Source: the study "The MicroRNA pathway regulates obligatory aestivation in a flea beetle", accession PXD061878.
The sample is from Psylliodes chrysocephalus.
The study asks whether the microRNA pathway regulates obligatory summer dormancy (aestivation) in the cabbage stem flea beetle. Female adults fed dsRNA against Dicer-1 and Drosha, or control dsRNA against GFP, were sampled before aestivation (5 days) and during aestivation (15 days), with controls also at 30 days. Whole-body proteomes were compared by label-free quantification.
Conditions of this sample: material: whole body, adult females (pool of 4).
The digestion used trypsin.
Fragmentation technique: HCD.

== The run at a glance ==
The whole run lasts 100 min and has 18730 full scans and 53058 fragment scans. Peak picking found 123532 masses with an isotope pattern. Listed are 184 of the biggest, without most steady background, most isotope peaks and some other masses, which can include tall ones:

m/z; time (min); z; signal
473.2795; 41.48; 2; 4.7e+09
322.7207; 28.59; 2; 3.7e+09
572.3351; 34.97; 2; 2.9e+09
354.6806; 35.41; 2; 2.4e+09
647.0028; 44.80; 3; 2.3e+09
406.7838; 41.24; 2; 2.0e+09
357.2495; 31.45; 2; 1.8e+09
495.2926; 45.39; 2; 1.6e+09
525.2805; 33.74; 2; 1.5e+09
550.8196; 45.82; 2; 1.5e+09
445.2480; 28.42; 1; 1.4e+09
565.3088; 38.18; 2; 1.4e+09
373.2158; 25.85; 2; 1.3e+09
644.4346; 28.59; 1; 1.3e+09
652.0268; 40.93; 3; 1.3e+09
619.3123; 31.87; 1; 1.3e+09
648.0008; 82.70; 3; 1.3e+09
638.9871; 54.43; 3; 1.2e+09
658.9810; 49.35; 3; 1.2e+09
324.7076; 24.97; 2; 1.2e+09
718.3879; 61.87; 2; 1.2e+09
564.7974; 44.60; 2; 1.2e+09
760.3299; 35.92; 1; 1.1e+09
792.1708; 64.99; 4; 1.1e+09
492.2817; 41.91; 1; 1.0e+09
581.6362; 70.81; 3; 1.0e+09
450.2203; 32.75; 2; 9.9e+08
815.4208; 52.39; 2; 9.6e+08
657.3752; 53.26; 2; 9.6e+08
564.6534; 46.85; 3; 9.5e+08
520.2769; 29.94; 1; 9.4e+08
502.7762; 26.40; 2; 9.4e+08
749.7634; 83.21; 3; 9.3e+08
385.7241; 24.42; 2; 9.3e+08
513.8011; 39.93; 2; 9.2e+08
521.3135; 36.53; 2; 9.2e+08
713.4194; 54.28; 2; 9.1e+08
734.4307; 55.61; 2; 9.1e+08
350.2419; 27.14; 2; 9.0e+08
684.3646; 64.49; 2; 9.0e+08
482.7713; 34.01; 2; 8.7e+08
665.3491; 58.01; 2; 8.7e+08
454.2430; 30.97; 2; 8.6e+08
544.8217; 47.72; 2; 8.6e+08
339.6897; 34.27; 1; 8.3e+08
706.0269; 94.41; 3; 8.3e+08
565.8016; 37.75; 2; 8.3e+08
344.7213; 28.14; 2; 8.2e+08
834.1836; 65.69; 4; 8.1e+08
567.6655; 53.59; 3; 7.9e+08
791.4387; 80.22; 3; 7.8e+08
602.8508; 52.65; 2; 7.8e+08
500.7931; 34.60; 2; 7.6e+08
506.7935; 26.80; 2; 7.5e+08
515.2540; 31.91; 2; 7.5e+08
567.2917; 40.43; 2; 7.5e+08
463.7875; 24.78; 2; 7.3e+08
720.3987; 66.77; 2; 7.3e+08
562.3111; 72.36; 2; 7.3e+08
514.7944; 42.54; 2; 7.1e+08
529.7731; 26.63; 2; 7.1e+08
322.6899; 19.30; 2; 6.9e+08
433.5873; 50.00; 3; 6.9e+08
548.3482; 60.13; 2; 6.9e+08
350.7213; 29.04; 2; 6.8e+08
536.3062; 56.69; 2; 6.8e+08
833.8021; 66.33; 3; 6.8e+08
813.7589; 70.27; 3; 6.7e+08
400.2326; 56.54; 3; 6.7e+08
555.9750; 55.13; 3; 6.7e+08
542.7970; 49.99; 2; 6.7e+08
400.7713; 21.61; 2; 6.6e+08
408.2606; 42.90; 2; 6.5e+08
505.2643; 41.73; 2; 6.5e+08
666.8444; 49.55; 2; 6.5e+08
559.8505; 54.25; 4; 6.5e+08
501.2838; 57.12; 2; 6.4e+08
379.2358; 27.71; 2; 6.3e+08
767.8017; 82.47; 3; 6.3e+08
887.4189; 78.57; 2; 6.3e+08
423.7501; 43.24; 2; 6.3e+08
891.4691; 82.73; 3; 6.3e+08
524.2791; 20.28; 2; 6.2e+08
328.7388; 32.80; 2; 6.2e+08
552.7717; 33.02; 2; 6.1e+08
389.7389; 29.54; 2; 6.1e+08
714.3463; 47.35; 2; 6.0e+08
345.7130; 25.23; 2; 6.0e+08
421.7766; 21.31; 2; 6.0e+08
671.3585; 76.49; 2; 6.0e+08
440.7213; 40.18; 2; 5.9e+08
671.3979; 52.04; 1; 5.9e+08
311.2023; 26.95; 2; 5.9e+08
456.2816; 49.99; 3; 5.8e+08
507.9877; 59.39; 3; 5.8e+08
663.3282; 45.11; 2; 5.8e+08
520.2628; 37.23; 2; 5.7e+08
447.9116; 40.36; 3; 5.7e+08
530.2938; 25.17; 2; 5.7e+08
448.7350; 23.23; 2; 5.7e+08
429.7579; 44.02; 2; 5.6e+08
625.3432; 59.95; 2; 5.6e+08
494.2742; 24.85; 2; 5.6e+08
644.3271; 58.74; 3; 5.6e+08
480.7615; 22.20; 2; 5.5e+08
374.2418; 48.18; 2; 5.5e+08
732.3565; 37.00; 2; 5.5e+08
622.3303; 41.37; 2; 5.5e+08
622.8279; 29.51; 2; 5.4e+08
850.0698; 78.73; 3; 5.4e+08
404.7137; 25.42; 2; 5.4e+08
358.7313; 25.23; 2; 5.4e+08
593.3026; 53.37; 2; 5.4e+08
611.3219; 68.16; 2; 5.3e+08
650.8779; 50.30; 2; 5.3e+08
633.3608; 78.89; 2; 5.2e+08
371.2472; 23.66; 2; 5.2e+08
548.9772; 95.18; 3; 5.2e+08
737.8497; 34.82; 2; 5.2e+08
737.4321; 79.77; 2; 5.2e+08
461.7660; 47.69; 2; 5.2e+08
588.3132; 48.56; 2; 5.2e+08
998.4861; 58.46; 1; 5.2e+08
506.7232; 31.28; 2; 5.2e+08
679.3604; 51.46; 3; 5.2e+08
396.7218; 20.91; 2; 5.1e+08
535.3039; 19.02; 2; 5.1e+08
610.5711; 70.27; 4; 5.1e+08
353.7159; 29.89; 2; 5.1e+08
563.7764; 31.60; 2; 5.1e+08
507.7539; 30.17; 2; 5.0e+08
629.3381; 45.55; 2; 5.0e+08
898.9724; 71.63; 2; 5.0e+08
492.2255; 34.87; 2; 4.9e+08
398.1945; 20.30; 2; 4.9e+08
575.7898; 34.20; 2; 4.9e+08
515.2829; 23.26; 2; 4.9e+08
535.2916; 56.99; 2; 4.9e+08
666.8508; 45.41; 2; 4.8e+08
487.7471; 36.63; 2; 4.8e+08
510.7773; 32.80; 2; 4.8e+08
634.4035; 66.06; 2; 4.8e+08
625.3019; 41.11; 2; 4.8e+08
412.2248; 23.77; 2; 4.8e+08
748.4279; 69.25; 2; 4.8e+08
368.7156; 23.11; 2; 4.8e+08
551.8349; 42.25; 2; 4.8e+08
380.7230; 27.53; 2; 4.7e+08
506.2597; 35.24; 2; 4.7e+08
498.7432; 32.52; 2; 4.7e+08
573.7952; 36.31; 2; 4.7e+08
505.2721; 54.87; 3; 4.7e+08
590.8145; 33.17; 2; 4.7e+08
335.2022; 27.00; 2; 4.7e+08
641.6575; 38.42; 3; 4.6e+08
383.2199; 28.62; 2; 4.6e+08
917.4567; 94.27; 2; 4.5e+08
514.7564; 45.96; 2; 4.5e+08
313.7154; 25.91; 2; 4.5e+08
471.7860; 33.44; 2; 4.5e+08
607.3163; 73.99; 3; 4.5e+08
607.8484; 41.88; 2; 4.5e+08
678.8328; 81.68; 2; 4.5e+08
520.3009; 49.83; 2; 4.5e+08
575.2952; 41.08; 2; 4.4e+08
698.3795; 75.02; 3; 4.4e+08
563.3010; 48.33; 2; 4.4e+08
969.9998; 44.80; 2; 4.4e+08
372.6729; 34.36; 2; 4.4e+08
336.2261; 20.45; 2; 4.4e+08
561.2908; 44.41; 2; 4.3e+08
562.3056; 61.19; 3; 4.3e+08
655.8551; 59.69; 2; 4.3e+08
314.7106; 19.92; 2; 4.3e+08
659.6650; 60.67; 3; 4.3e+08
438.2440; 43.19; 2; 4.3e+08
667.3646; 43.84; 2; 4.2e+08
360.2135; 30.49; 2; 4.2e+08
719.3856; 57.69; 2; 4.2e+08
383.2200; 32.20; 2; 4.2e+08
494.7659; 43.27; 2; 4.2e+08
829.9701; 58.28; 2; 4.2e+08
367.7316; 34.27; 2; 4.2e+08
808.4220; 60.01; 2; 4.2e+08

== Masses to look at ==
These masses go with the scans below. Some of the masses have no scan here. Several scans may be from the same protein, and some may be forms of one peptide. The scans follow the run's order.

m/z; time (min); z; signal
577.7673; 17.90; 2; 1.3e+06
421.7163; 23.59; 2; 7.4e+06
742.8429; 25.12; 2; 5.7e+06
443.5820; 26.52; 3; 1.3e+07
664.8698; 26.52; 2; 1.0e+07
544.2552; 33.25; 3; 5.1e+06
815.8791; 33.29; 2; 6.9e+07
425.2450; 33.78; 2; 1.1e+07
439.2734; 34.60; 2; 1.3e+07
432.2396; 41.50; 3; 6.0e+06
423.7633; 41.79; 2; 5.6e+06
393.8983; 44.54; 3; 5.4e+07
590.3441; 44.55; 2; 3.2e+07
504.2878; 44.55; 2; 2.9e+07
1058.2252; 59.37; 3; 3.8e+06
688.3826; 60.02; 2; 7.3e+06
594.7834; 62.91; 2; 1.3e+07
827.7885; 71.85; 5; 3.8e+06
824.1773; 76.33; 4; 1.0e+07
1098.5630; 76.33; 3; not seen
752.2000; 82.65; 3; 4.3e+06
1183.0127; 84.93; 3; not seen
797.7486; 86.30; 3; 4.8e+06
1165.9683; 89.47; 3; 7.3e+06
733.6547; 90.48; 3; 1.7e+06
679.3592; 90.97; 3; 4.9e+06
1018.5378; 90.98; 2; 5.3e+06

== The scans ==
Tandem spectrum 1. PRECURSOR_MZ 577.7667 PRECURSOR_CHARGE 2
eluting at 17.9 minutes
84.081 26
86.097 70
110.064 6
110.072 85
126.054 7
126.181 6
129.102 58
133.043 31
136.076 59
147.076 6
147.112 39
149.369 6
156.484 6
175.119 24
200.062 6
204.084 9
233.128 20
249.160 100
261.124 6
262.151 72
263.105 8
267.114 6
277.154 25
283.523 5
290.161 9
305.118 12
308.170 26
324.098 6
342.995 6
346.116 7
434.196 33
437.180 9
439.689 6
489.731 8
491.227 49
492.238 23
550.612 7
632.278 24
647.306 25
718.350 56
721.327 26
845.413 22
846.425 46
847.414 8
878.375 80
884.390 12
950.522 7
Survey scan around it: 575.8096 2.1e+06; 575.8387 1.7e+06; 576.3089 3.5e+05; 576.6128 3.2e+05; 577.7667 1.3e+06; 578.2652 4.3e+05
Sequences that fit:
  IYC[Carbamidomethyl]ANVGDSR, confident, 99%
Peak labels:
- 86.097: imm(L/I)
- 133.043: imm(C(cam))
- 136.076: imm(Y)
- 175.119: y1
- 249.160: a2
- 262.151: y2
- 277.154: b2
- 324.098: internal YC[Carbamidomethyl]
- 346.116: internal C[Carbamidomethyl]AN
- 434.196: y4
- 437.180: b3
- 439.689: y8++
- 647.306: y6
- 718.350: y7
- 721.327: b6
- 878.375: y8

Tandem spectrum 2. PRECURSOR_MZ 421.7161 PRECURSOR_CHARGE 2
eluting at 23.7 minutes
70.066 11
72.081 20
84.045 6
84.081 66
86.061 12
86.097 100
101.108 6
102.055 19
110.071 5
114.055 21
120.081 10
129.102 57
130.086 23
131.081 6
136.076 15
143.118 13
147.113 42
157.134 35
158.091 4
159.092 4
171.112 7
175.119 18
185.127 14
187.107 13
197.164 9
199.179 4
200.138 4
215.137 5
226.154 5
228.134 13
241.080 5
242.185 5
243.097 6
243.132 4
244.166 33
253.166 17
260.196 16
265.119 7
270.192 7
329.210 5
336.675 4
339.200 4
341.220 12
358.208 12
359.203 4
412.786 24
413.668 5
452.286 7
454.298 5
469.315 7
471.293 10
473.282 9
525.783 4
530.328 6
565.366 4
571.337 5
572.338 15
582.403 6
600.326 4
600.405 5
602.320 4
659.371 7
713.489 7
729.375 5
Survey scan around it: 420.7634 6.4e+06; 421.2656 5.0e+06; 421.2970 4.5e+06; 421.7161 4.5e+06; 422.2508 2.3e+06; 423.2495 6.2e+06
Sequences that fit:
  [Acetyl]-AEEINPK, confident, 99%
Peak labels:
- 70.066: imm(P)
- 84.045: imm(E-H2O)
- 84.081: imm(K-NH3)
- 86.061: a1
- 86.097: imm(L/I)
- 101.108: imm(K)
- 102.055: imm(E)
- 114.055: b1
- 129.102: y1-H2O
- 130.086: y1-NH3
- 147.113: y1
- 226.154: y2-H2O
- 243.097: b2
- 244.166: y2
- 358.208: y3
- 471.293: y4
- 729.375: y6

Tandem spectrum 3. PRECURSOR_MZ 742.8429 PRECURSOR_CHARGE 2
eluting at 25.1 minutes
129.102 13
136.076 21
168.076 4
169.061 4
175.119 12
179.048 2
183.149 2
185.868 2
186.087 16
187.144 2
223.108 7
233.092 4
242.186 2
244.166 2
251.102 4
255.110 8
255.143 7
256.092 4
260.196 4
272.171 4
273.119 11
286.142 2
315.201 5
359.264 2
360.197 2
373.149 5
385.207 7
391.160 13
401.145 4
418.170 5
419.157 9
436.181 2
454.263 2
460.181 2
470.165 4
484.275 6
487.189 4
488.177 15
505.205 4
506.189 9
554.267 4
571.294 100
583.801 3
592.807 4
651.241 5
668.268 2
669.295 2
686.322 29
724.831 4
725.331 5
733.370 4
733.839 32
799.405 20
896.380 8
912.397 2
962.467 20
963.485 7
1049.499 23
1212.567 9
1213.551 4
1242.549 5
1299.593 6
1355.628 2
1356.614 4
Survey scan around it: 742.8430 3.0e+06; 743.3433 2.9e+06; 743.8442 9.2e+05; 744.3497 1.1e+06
Sequences that fit:
  QGSYSYIDPNGQR, confident, 99%
Peak labels:
- 136.076: imm(Y)
- 168.076: b2-H2O
- 169.061: b2-NH3
- 175.119: y1
- 186.087: b2
- 223.108: internal SY-CO
- 233.092: internal SY-H2O
- 251.102: internal SY
- 255.110: b3-H2O
- 256.092: b3-NH3
- 273.119: b3
- 360.197: y3
- 418.170: b4-H2O
- 419.157: b4-NH3
- 436.181: b4
- 505.205: b5-H2O
- 506.189: b5-NH3
- 554.267: y5-NH3
- 571.294: y5
- 668.268: b6-H2O
- 669.295: y6-NH3
- 686.322: y6
- 733.839: precursor-H2O++
- 799.405: y7
- 896.380: b8-H2O
- 962.467: y8
- 1049.499: y9
- 1212.567: y10
- 1299.593: y11
- 1356.614: y12

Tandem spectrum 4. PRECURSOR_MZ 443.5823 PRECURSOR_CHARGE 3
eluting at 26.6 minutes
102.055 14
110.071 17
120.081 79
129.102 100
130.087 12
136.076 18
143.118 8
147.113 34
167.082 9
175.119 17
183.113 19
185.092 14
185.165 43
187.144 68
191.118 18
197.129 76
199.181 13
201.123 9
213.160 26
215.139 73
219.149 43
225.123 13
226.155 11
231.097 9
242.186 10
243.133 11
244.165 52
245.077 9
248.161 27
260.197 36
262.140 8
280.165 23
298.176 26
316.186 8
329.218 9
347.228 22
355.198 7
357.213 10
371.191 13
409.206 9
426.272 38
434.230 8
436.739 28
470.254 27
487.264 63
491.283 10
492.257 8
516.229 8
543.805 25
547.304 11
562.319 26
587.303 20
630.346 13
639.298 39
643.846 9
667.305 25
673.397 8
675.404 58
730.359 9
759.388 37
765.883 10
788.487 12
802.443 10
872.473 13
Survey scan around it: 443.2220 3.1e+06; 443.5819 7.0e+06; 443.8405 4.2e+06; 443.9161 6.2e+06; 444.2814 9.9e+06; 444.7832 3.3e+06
Sequences that fit:
  ELLTLEEKEPK, confident, 99%
Peak labels:
- 102.055: a1
- 129.102: y1-H2O
- 130.087: y1-NH3
- 147.113: y1
- 215.139: a2
- 225.123: b2-H2O
- 226.155: y2-H2O
- 243.133: b2
- 244.165: y2
- 355.198: y3-H2O
- 371.191: y6-H2O++
- 436.739: y7++
- 470.254: b8-NH3++
- 487.264: y8++
- 516.229: internal EEKE
- 543.805: y9++
- 630.346: y5
- 759.388: y6
- 872.473: y7
Likely co-fragmented peptide: VLIASSGLK (2+, m/z 444.28): b2 213.160, y2 260.197, y5 491.283, y6 562.319, y7 675.404, y8 788.487

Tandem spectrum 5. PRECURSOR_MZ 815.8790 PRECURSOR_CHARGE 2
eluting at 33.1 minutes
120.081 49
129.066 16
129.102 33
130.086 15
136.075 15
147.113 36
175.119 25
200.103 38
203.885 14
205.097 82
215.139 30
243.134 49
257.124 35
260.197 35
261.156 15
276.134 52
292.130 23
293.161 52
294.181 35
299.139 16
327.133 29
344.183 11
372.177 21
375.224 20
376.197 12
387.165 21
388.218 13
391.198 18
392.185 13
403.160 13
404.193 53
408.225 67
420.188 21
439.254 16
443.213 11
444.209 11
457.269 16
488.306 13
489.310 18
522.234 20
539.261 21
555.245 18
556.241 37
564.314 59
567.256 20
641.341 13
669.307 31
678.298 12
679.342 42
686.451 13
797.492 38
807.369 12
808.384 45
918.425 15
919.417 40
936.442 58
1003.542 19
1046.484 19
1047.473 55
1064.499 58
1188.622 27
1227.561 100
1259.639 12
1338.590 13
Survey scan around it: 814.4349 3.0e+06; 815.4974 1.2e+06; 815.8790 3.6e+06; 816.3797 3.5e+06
Sequences that fit:
  FGAQYQQEDGVNFK, confident, 99%
Peak labels:
- 120.081: imm(F)
- 129.066: internal GA
- 129.102: y1-H2O
- 130.086: y1-NH3
- 136.075: imm(Y)
- 147.113: y1
- 200.103: internal AQ
- 205.097: b2
- 257.124: internal QQ
- 276.134: b3
- 292.130: internal QY
- 294.181: y2
- 376.197: a4
- 387.165: b4-NH3
- 391.198: y3-NH3
- 404.193: b4
- 408.225: y3
- 420.188: internal QYQ
- 539.261: a5
- 564.314: y5
- 567.256: b5
- 669.307: y11-H2O++
- 679.342: y6
- 807.369: precursor-NH3++
- 808.384: y7
- 918.425: y8-H2O
- 919.417: y8-NH3
- 936.442: y8
- 1046.484: y9-H2O
- 1047.473: y9-NH3
- 1064.499: y9
- 1227.561: y10
- 1338.590: y11-NH3

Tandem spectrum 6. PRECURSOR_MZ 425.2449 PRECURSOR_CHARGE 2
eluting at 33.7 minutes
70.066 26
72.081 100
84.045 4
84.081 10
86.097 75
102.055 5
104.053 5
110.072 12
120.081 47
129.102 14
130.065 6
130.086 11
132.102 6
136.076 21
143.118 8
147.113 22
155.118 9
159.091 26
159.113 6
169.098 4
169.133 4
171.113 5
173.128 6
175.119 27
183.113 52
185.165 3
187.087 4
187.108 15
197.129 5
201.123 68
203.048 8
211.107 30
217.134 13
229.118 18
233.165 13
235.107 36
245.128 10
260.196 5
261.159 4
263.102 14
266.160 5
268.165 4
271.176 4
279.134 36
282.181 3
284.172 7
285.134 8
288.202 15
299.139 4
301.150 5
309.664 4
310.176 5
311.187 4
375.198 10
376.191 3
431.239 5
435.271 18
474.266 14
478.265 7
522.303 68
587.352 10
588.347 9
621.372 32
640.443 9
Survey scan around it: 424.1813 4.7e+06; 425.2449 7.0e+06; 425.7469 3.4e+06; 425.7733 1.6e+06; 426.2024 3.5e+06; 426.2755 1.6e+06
Sequences that fit:
  EVVSFIR, probable, 85%
  other, unlikely, 15%
Peak labels:
- 72.081: imm(V)
- 84.045: imm(E-H2O)
- 86.097: imm(L/I)
- 102.055: a1
- 120.081: imm(F)
- 159.113: internal VS-CO
- 169.098: internal VS-H2O
- 175.119: y1
- 187.108: internal VS
- 201.123: a2
- 211.107: b2-H2O
- 229.118: b2
- 233.165: internal FI-CO
- 235.107: internal SF
- 261.159: internal FI
- 271.176: y2-NH3
- 288.202: y2
- 310.176: b3-H2O
- 311.187: y5++
- 435.271: y3
- 522.303: y4
- 621.372: y5

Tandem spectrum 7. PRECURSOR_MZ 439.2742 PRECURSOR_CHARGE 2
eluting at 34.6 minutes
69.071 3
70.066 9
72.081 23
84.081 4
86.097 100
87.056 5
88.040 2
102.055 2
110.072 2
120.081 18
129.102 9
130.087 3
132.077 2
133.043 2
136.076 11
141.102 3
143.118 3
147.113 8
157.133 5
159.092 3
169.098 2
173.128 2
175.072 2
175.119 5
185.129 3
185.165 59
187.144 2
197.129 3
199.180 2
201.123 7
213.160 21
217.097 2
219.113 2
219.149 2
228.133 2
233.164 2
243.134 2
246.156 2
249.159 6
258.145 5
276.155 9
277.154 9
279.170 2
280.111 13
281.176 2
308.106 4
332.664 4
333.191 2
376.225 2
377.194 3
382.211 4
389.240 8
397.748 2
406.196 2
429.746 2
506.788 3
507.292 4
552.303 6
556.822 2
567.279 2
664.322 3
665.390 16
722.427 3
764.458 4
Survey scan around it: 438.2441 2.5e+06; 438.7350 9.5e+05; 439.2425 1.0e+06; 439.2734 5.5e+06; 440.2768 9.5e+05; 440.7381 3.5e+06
Sequences that fit:
  IVLYIEK, confident, 99%
Peak labels:
- 72.081: imm(V)
- 84.081: imm(K-NH3)
- 86.097: imm(L/I)
- 102.055: imm(E)
- 129.102: y1-H2O
- 130.087: y1-NH3
- 136.076: imm(Y)
- 147.113: y1
- 185.165: a2
- 213.160: b2
- 243.134: internal IE
- 249.159: internal LY-CO
- 258.145: y2-H2O
- 276.155: y2
- 277.154: internal LY
- 376.225: internal VLY
- 389.240: y3
- 406.196: internal YIE
- 552.303: y4
- 665.390: y5
- 764.458: y6

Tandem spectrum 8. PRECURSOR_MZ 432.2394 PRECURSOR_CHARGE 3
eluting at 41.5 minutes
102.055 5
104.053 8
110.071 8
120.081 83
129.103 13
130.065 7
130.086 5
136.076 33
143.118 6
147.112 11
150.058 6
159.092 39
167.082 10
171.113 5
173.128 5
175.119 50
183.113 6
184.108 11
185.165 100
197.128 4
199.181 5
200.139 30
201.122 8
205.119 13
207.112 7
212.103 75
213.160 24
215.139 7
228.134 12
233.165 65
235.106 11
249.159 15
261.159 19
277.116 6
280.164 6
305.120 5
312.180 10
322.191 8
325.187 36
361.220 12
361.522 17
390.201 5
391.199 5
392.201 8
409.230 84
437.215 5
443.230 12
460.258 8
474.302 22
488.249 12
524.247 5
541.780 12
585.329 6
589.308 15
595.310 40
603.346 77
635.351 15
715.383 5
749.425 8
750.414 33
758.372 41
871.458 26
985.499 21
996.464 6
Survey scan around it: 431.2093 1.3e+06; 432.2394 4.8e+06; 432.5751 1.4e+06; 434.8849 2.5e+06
Sequences that fit:
  VLPNLYWPHR, confident, 99%
Peak labels:
- 110.071: imm(H)
- 136.076: imm(Y)
- 159.092: imm(W)
- 175.119: y1
- 185.165: a2
- 205.119: y3++
- 213.160: b2
- 312.180: y2
- 325.187: internal LPN
- 361.522: y8+++
- 391.199: internal NLY
- 392.201: y3-NH3
- 409.230: y3
- 488.249: internal PNLY
- 541.780: y8++
- 595.310: y4
- 758.372: y5
- 871.458: y6
- 985.499: y7

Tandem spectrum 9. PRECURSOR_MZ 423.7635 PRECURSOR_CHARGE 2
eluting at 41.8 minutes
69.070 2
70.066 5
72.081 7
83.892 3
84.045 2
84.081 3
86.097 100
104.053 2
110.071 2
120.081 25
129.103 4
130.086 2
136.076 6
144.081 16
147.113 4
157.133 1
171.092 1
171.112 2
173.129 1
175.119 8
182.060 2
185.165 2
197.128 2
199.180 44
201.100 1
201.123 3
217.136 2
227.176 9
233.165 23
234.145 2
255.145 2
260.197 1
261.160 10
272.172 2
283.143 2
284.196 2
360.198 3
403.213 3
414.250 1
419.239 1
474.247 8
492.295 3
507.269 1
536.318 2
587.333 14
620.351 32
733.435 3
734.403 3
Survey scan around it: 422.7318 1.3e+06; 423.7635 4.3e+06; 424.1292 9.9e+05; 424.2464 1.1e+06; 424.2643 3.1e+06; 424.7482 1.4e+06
Sequences that fit:
  IIGAFGLR, likely, 80%
  LLGYKPR, unlikely, 10%
  ILIFNAR, unlikely, 5%
Peak labels under the best match:
- 86.097: imm(L/I)
- 120.081: imm(F)
- 171.112: internal IG
- 175.119: y1
- 199.180: a2
- 227.176: b2
- 284.196: b3
- 492.295: y4
- 620.351: y6
- 733.435: y7

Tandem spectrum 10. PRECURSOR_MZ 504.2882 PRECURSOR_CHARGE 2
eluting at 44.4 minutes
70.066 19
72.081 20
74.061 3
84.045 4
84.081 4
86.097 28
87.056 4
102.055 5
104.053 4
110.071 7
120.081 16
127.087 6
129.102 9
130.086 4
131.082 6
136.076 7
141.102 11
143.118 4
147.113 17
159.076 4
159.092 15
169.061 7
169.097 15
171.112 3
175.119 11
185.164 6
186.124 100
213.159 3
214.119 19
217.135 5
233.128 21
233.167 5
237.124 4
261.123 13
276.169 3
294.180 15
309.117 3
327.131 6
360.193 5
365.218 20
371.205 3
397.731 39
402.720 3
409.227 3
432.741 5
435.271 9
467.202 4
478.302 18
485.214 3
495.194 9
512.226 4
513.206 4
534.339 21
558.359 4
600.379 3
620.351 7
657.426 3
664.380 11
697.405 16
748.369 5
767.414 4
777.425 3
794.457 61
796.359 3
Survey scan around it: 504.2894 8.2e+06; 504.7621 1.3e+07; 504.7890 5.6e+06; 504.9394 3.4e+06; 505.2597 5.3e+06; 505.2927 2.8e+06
Sequences that fit:
  NVPYVFIR, confident, 98%
Peak labels:
- 70.066: imm(P)
- 72.081: imm(V)
- 86.097: imm(L/I)
- 87.056: a1
- 120.081: imm(F)
- 136.076: imm(Y)
- 175.119: y1
- 186.124: a2
- 214.119: b2
- 233.128: internal PY-CO
- 261.123: internal PY
- 360.193: internal VPY
- 397.731: y6++
- 435.271: y3
- 534.339: y4
- 697.405: y5
- 777.425: y6-NH3
- 794.457: y6

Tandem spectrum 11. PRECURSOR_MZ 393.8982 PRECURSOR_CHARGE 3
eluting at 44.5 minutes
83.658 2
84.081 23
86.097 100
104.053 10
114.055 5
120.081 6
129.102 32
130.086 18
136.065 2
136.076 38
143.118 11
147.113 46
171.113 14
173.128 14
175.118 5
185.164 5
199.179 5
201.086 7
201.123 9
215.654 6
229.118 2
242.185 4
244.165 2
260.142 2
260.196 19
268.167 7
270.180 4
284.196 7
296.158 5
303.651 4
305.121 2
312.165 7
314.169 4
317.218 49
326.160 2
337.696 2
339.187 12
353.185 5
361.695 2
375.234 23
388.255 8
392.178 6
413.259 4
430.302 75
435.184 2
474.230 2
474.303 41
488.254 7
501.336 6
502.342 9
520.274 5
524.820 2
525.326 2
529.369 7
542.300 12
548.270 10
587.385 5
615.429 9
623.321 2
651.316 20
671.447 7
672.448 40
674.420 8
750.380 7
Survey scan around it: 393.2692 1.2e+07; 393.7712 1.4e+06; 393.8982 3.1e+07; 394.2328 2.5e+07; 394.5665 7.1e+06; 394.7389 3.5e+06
Sequences that fit:
  MKLDYVLGLK, confident, 99%
Peak labels:
- 84.081: imm(K-NH3)
- 86.097: imm(L/I)
- 104.053: imm(M)
- 129.102: y1-H2O
- 130.086: y1-NH3
- 136.076: imm(Y)
- 143.118: internal LG-CO
- 147.113: y1
- 171.113: internal LG
- 201.123: internal LD-CO
- 215.654: y4++
- 229.118: internal LD
- 242.185: y2-H2O
- 260.142: b2
- 260.196: y2
- 270.180: internal VLG
- 284.196: internal LGL
- 317.218: y3
- 326.160: b5++
- 392.178: internal LDY
- 430.302: y4
- 488.254: b4
- 520.274: internal KLDY
- 524.820: y9++
- 525.326: y9++ 13C
- 529.369: y5
- 623.321: a5
- 651.316: b5
- 750.380: b6

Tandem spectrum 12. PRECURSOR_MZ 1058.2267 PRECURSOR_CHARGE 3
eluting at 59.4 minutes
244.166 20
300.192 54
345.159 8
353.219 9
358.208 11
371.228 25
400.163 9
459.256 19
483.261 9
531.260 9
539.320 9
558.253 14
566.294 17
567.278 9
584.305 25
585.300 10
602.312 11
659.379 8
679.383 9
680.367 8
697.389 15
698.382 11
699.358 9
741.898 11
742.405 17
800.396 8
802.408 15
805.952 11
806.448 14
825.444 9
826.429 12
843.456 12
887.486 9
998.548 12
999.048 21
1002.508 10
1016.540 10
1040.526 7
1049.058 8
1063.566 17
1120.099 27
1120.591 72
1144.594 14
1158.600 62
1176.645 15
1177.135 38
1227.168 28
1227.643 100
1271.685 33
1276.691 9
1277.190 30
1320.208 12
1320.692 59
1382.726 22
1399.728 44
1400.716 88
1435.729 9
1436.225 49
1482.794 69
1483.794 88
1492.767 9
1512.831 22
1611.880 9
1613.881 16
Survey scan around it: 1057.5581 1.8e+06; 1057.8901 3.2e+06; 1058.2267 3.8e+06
Sequences that fit:
  SVIAC[Carbamidomethyl]SVTIN[Deamidated]EGSQLKPQIQTIQQEIER with an M+2 precursor, unlikely, 35%
  SVIAC[Carbamidomethyl]SVTINEGSQ[Deamidated]LKPQIQTIQQEIER with an M+2 precursor, unlikely, 25%
  SVIAC[Carbamidomethyl]SVTINEGSQLKPQ[Deamidated]IQTIQQEIER with an M+2 precursor, unlikely, 25%
  other, unlikely, 15%
Peak labels under the best match:
- 300.192: b3
- 345.159: internal IAC[Carbamidomethyl]
- 353.219: b4-H2O
- 371.228: b4
- 531.260: b5
- 699.358: b7-H2O
- 741.898: y12++
- 742.405: y12++ 13C
- 800.396: b8-H2O
- 802.408: y6
- 805.952: y13++
- 806.448: y13++ 13C
- 998.548: y17++
- 999.048: y17++ 13C
- 1016.540: y8
- 1120.591: y19++
- 1144.594: y9
- 1177.135: y20++
- 1227.643: y21++
- 1277.190: y22++
- 1320.692: y23++
- 1400.716: y24++
- 1436.225: y25++
- 1482.794: y12
- 1483.794: y26-H2O++
- 1492.767: y26++

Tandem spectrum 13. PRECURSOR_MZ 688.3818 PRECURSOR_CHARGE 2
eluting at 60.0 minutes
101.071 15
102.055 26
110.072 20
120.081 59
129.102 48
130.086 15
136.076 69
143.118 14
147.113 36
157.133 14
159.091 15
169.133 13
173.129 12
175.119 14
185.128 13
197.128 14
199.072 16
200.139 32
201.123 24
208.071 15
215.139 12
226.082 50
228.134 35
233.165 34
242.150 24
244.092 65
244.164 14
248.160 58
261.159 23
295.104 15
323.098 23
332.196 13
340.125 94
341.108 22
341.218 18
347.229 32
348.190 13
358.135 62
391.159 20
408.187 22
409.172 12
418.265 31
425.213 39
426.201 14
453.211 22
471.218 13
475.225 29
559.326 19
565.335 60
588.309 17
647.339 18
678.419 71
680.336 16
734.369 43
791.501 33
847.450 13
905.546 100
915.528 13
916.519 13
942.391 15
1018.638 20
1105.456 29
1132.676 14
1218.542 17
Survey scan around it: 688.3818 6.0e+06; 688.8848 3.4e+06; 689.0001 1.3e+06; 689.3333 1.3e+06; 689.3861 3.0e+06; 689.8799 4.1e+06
Sequences that fit:
  ENNINIIFAVTK, confident, 99%
Peak labels:
- 102.055: a1
- 120.081: imm(F)
- 129.102: y1-H2O
- 130.086: y1-NH3
- 147.113: y1
- 173.129: internal VT-CO
- 200.139: internal NI-CO
- 201.123: internal VT
- 226.082: b2-H2O
- 228.134: internal NI
- 233.165: internal IF-CO
- 244.092: b2
- 248.160: y2
- 261.159: internal IF
- 332.196: internal IFA
- 340.125: b3-H2O
- 341.108: b3-NH3
- 341.218: internal INI
- 347.229: y3
- 358.135: b3
- 418.265: y4
- 453.211: b4-H2O
- 471.218: b4
- 565.335: y5
- 678.419: y6
- 680.336: b6-H2O
- 791.501: y7
- 905.546: y8
- 1018.638: y9
- 1132.676: y10

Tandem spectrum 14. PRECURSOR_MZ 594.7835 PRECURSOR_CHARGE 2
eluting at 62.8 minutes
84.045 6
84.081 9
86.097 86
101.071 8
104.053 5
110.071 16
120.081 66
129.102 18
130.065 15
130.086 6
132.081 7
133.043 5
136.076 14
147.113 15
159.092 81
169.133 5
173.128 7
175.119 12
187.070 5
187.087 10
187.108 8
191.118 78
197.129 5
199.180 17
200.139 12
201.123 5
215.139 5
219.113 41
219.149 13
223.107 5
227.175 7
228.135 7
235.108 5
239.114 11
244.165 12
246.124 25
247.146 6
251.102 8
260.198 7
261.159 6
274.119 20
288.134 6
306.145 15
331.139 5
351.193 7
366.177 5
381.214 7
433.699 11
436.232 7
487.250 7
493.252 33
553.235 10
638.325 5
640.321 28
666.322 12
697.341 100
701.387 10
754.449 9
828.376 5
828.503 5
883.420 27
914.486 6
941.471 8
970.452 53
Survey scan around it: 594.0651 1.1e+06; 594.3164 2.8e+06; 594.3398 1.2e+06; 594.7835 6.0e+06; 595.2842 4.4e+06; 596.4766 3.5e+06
Sequences that fit:
  AFSWGFGGFGR, confident, 99%
Peak labels:
- 120.081: imm(F)
- 159.092: imm(W)
- 175.119: y1
- 191.118: a2
- 219.113: b2
- 235.108: internal FS
- 246.124: internal SW-CO
- 274.119: internal SW
- 288.134: b3-H2O
- 306.145: b3
- 331.139: internal SWG
- 433.699: y8-NH3++
- 436.232: y4
- 493.252: y5
- 640.321: y6
- 697.341: y7
- 883.420: y8
- 970.452: y9

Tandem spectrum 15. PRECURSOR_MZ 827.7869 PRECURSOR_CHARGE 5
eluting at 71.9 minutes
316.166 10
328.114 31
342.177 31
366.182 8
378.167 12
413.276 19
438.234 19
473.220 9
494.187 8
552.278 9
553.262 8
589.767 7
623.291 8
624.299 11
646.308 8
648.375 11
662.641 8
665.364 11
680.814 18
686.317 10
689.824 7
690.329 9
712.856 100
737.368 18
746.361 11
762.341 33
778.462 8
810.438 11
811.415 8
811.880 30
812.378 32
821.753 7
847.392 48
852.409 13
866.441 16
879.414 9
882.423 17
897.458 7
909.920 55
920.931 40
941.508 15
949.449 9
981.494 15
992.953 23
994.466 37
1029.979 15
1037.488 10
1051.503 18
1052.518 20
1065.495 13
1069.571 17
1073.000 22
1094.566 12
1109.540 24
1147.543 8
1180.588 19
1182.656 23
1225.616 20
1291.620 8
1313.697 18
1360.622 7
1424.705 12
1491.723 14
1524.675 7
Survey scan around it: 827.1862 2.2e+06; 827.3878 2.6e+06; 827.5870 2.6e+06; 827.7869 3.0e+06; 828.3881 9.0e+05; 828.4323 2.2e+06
Sequences that fit:
  INMEDSHTHILSLPDDPSAAFFAVYDGHGGAEIADYAGK with an M+3 precursor, confident, 99%
Peak labels:
- 328.114: internal PDD
- 366.182: internal AFF
- 378.167: internal VYD
- 438.234: y4
- 553.262: y5
- 589.767: b10++
- 623.291: y13++
- 624.299: y6
- 646.308: b11++
- 680.814: y14++
- 689.824: b12++
- 690.329: b12++ 13C
- 737.368: b13-H2O++
- 746.361: b13++
- 762.341: y15++
- 811.880: y16++
- 812.378: y16++ 13C
- 847.392: y17++
- 852.409: b15++
- 909.920: b16++
- 920.931: y18++
- 949.449: b17-H2O++
- 992.953: b18-H2O++
- 1029.979: y20++
- 1037.488: b19++
- 1051.503: y11
- 1065.495: y21++
- 1073.000: b20++
- 1291.620: b11
- 1360.622: y14
- 1491.723: b13

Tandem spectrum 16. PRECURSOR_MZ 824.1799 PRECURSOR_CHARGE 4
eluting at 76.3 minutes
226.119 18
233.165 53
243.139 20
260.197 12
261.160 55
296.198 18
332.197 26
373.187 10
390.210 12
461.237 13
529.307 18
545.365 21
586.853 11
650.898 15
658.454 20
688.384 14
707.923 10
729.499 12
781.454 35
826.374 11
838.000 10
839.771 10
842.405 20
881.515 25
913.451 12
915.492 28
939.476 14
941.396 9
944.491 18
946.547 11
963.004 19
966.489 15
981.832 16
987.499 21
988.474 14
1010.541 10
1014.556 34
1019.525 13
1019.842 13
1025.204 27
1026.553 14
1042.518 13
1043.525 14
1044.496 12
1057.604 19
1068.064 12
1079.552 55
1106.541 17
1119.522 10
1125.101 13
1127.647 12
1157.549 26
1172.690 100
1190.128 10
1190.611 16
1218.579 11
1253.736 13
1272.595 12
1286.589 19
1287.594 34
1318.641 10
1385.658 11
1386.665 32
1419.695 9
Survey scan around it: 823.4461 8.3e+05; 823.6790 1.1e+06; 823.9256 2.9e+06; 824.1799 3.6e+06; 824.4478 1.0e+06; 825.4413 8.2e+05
Sequences that fit:
  AFLELDSHMLDEESLFNKPSGTTAITALIK with an M+2 precursor, confident, 99%
Peak labels:
- 233.165: internal FL-CO
- 260.197: y2
- 261.160: internal FL
- 332.197: b3
- 461.237: b4
- 529.307: y11-H2O++
- 545.365: y5
- 586.853: y12++
- 650.898: y13++
- 658.454: y6
- 707.923: y14++
- 729.499: y7
- 781.454: y15++
- 838.000: y16++
- 881.515: y17++
- 913.451: b8
- 944.491: y26+++
- 987.499: y27+++
- 1010.541: y19++
- 1025.204: y28+++
- 1044.496: b9
- 1057.604: y11-H2O
- 1068.064: y20++
- 1157.549: b10
- 1172.690: y12
- 1190.128: y22++
- 1272.595: b11

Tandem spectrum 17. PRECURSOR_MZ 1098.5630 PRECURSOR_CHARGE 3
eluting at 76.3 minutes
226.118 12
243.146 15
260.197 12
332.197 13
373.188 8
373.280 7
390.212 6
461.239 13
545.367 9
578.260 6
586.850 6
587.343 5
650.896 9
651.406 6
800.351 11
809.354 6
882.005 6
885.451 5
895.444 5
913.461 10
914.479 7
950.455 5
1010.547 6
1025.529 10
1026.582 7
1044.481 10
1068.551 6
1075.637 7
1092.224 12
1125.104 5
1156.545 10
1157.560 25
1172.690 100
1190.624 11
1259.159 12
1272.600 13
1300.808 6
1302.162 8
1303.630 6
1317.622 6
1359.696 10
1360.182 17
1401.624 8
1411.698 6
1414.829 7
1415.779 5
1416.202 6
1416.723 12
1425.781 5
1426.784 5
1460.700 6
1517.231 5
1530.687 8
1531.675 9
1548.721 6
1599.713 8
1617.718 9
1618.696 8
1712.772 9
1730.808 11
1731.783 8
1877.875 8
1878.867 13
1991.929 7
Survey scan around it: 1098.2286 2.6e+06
Sequences that fit:
  AFLELDSHMLDEESLFN[Deamidated]KPSGTTAITALIK with an M+1 precursor, probable, 90%
Peak labels:
- 260.197: y2
- 332.197: b3
- 373.280: y3
- 461.239: b4
- 545.367: y5
- 586.850: y12++
- 650.896: y13++
- 800.351: b14-H2O++
- 809.354: b14++
- 882.005: y17++
- 895.444: b8-H2O
- 1025.529: y28+++
- 1044.481: b9
- 1068.551: y20++
- 1075.637: y11
- 1092.224: precursor-H2O+++
- 1125.104: y21++
- 1157.560: b10
- 1172.690: y12
- 1190.624: y22++
- 1259.159: y23++
- 1272.600: b11
- 1300.808: y13
- 1360.182: y25++
- 1401.624: b12
- 1416.202: b26-H2O++
- 1416.723: y26++
- 1460.700: b27++
- 1517.231: b28++
- 1530.687: b13
- 1599.713: b14-H2O
- 1617.718: b14
- 1712.772: b15-H2O
- 1730.808: b15
- 1877.875: b16
- 1878.867: b16 13C

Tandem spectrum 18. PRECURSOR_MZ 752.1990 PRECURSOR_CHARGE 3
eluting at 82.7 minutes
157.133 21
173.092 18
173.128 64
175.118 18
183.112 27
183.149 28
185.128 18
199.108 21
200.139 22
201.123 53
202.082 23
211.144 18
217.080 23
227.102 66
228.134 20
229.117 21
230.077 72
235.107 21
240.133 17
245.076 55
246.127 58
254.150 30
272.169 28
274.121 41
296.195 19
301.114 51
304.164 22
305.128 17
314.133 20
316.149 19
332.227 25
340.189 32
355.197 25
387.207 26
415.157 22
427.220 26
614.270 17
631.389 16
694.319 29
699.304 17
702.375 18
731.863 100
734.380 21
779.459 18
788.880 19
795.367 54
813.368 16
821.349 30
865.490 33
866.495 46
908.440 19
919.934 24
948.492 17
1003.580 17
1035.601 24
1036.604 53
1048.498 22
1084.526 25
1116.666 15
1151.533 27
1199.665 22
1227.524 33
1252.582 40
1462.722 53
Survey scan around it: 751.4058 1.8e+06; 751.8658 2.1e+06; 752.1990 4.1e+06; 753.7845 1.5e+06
Sequences that fit: unidentified

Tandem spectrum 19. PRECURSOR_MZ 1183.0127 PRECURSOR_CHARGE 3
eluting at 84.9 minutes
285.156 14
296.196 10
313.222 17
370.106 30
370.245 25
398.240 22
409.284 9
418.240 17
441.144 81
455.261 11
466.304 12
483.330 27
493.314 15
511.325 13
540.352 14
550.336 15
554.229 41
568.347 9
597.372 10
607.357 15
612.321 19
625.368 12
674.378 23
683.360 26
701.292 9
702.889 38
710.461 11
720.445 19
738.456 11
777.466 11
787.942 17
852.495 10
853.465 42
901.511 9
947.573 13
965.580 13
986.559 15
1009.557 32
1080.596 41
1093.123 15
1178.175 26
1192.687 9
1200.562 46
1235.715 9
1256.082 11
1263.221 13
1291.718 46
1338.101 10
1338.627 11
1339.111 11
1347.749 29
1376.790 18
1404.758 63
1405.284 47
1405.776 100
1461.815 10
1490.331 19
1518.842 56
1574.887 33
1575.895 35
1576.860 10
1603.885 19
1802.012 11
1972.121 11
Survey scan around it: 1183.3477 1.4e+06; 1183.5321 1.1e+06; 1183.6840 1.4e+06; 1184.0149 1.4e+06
Sequences that fit: not identified

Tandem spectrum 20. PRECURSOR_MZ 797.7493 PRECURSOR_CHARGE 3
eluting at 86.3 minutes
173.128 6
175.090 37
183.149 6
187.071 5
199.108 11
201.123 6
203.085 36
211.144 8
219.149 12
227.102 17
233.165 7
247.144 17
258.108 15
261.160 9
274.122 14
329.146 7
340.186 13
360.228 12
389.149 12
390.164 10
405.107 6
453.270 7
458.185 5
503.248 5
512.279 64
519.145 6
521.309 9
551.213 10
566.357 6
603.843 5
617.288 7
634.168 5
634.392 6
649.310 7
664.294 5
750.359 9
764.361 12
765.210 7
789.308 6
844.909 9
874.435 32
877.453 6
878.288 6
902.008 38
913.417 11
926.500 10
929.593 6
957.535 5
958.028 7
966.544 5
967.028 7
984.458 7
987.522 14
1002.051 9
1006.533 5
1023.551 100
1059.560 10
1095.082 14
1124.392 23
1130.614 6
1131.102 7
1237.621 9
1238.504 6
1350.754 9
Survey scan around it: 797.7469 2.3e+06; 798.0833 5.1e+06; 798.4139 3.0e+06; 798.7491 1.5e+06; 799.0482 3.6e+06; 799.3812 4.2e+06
Sequences that fit:
  MAADAEPLEILLHLPLLC[Carbamidomethyl]EDK, confident, 99%
Peak labels:
- 175.090: a2
- 203.085: b2
- 258.108: internal AAD
- 274.122: b3
- 329.146: internal AADA
- 340.186: internal EPL
- 389.149: b4
- 405.107: internal C[Carbamidomethyl]ED
- 453.270: internal PLEI
- 551.213: y4
- 566.357: internal PLEIL
- 664.294: y5
- 874.435: y7
- 902.008: y15++
- 957.535: y16-H2O++
- 958.028: y16-NH3++
- 987.522: y8
- 1002.051: y17++
- 1059.560: y18++
- 1095.082: y19++
- 1350.754: y11

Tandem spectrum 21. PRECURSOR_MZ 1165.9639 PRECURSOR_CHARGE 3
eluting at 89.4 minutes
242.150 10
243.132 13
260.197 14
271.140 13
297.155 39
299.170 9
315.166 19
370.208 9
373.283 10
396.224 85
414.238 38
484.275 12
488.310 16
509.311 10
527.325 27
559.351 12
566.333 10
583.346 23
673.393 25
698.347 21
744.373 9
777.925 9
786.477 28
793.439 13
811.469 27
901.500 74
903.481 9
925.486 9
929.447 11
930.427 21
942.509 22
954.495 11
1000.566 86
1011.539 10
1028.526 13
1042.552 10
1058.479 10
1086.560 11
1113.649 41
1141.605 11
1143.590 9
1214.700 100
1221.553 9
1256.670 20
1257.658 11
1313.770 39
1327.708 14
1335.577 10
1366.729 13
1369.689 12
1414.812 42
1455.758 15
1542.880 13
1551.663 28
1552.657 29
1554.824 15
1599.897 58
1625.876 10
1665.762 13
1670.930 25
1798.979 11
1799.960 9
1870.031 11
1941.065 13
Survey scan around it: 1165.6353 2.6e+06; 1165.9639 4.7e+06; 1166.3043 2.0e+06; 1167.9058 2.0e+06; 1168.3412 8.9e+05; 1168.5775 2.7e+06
Sequences that fit: unknown

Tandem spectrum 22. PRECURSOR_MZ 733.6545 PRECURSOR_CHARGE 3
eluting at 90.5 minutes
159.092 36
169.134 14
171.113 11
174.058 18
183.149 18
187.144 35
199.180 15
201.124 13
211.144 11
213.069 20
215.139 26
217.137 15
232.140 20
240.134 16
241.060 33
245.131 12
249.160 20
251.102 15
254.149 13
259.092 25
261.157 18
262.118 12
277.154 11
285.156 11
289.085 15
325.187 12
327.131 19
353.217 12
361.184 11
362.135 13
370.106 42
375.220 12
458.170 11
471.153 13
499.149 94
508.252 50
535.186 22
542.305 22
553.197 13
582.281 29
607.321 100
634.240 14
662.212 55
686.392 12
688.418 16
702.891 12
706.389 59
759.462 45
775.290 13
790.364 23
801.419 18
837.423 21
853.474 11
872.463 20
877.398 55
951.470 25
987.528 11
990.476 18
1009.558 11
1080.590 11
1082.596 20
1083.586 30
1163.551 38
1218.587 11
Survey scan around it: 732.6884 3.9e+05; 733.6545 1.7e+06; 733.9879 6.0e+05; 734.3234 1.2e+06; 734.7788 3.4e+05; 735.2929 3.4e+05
Sequences that fit:
  C[Pyro-carbamidomethyl]PEEYIFNPDNMVVFEGR, likely, 75%
  other, unlikely, 25%
Peak labels:
- 213.069: a2
- 232.140: y2
- 249.160: internal YI-CO
- 259.092: internal EE
- 262.118: internal FN
- 277.154: internal YI
- 327.131: internal NPD
- 361.184: y3
- 370.106: b3
- 458.170: internal PDNM
- 471.153: a4
- 499.149: b4
- 508.252: y4
- 582.281: y10++
- 607.321: y5
- 662.212: b5
- 706.389: y6
- 775.290: b6
- 837.423: y7
- 951.470: y8
- 1163.551: y10

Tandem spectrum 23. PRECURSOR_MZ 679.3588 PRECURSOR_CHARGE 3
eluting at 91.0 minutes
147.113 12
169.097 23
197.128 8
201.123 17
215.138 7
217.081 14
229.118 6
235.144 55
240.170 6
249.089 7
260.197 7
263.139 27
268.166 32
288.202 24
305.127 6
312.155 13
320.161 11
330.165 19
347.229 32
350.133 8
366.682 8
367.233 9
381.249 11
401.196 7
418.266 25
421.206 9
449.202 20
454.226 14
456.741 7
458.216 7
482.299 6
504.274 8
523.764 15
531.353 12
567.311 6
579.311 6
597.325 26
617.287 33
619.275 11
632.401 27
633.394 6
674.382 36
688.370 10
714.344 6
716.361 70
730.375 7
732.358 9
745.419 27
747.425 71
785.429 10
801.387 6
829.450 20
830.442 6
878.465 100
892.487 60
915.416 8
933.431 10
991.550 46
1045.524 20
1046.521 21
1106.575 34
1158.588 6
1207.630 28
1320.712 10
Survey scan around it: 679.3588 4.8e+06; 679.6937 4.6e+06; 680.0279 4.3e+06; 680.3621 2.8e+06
Sequences that fit:
  VYGEPAVLTDIMDTIASLK, confident, 99%
Peak labels:
- 147.113: y1
- 169.097: internal PA
- 197.128: internal LT-H2O
- 201.123: y4-NH3++
- 215.138: internal LT
- 217.081: internal TD
- 229.118: internal DI
- 235.144: a2
- 260.197: y2
- 263.139: b2
- 268.166: internal PAV
- 312.155: internal LTD-H2O
- 320.161: b3
- 330.165: internal LTD
- 347.229: y3
- 350.133: internal YGE
- 381.249: internal PAVL
- 418.266: y4
- 421.206: a4
- 449.202: b4
- 482.299: internal PAVLT
- 531.353: y5
- 597.325: internal PAVLTD
- 617.287: b6
- 632.401: y6
- 688.370: a7
- 716.361: b7
- 747.425: y7
- 785.429: y15-H2O++
- 829.450: b8
- 878.465: y8
- 991.550: y9
- 1045.524: b10
- 1046.521: b10 13C
- 1106.575: y10
- 1207.630: y11
- 1320.712: y12

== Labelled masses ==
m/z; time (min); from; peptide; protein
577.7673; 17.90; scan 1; IYC[Carbamidomethyl]ANVGDSR; protein-serine/threonine phosphatase (A0A9P0CF31)
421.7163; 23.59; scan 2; [Acetyl]-AEEINPK; Ribosomal protein eL8/eL30/eS12/Gadd45 domain-containing protein (A0A9P0C8V3)
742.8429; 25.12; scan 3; QGSYSYIDPNGQR; Uncharacterized protein (A0A9P0CEX9)
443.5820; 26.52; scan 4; ELLTLEEKEPK; Small ribosomal subunit protein uS4 (A0A9P0CKH5)
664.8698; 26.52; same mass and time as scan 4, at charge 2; ELLTLEEKEPK; Small ribosomal subunit protein uS4 (A0A9P0CKH5)
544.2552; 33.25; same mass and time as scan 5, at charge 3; FGAQYQQEDGVNFK; Uncharacterized protein (A0A9P0CEX9)
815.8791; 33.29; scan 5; FGAQYQQEDGVNFK; Uncharacterized protein (A0A9P0CEX9)
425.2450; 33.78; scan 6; EVVSFIR; protein-serine/threonine phosphatase (A0A9P0CF31)
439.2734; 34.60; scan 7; IVLYIEK; RCC1-like domain-containing protein (A0A9P0CRJ2)
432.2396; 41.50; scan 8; VLPNLYWPHR; RCC1-like domain-containing protein (A0A9P0CRJ2)
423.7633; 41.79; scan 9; IIGAFGLR (uncertain); Small ribosomal subunit protein uS4 (A0A9P0CKH5), if the peptide is right
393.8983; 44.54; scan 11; MKLDYVLGLK; Small ribosomal subunit protein uS4 (A0A9P0CKH5)
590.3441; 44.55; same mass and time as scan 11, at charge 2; MKLDYVLGLK; Small ribosomal subunit protein uS4 (A0A9P0CKH5)
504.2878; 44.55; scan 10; NVPYVFIR; Ribosomal protein eL8/eL30/eS12/Gadd45 domain-containing protein (A0A9P0C8V3)
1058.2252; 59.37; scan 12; SVIAC[Carbamidomethyl]SVTIN[Deamidated]EGSQLKPQIQTIQQEIER with an M+2 precursor (uncertain); Ribosomal protein eL8/eL30/eS12/Gadd45 domain-containing protein (A0A9P0C8V3)
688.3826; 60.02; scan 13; ENNINIIFAVTK; Integrin beta (A0A9P0G808)
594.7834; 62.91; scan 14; AFSWGFGGFGR; RCC1-like domain-containing protein (A0A9P0CRJ2)
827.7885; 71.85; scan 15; INMEDSHTHILSLPDDPSAAFFAVYDGHGGAEIADYAGK with an M+3 precursor; protein-serine/threonine phosphatase (A0A9P0CF31)
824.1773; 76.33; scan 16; AFLELDSHMLDEESLFNKPSGTTAITALIK with an M+2 precursor; protein-serine/threonine phosphatase (A0A9P0CF31)
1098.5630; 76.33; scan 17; AFLELDSHMLDEESLFN[Deamidated]KPSGTTAITALIK with an M+1 precursor; protein-serine/threonine phosphatase (A0A9P0CF31)
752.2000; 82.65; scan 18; unknown; -
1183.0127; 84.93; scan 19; unknown; -
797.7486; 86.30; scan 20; MAADAEPLEILLHLPLLC[Carbamidomethyl]EDK; Ribosomal protein eL8/eL30/eS12/Gadd45 domain-containing protein (A0A9P0C8V3)
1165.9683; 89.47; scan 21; unknown; -
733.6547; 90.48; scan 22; C[Pyro-carbamidomethyl]PEEYIFNPDNMVVFEGR (uncertain); Integrin beta (A0A9P0G808), if the peptide is right
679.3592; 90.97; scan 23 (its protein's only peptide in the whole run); VYGEPAVLTDIMDTIASLK; H15 domain-containing protein (A0A9P0CY03) (rests on one peptide)
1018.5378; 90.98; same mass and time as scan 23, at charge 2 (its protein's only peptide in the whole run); VYGEPAVLTDIMDTIASLK; H15 domain-containing protein (A0A9P0CY03) (rests on one peptide)

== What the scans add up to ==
- Scans 1, 6, 15, 16 and 17: 4 peptides of protein-serine/threonine phosphatase (PSYICH_LOCUS3248, A0A9P0CF31). These scans cover residues 34-72, 96-125, 129-138 and 238-244 of its 317 residues.
- Scans 2, 10, 12 and 20: 4 peptides of Ribosomal protein eL8/eL30/eS12/Gadd45 domain-containing protein (PSYICH_LOCUS1040, A0A9P0C8V3). These scans cover residues 2-8, 55-83 and 97-124 of its 127 residues.
- Scans 3 and 5: 2 peptides of Uncharacterized protein (PSYICH_LOCUS332, A0A9P0CEX9). These scans cover residues 41-54 and 64-76 of its 205 residues.
- Scans 4 and 11: 2 peptides of Small ribosomal subunit protein uS4 (PSYICH_LOCUS1926, A0A9P0CKH5). These scans cover residues 60-70 and 93-102 of its 193 residues. Scan 9 may belong here too.
- Scans 7, 8 and 14: 3 peptides of RCC1-like domain-containing protein (PSYICH_LOCUS5566, A0A9P0CRJ2). These scans cover residues 96-105, 273-279 and 312-322 of its 479 residues.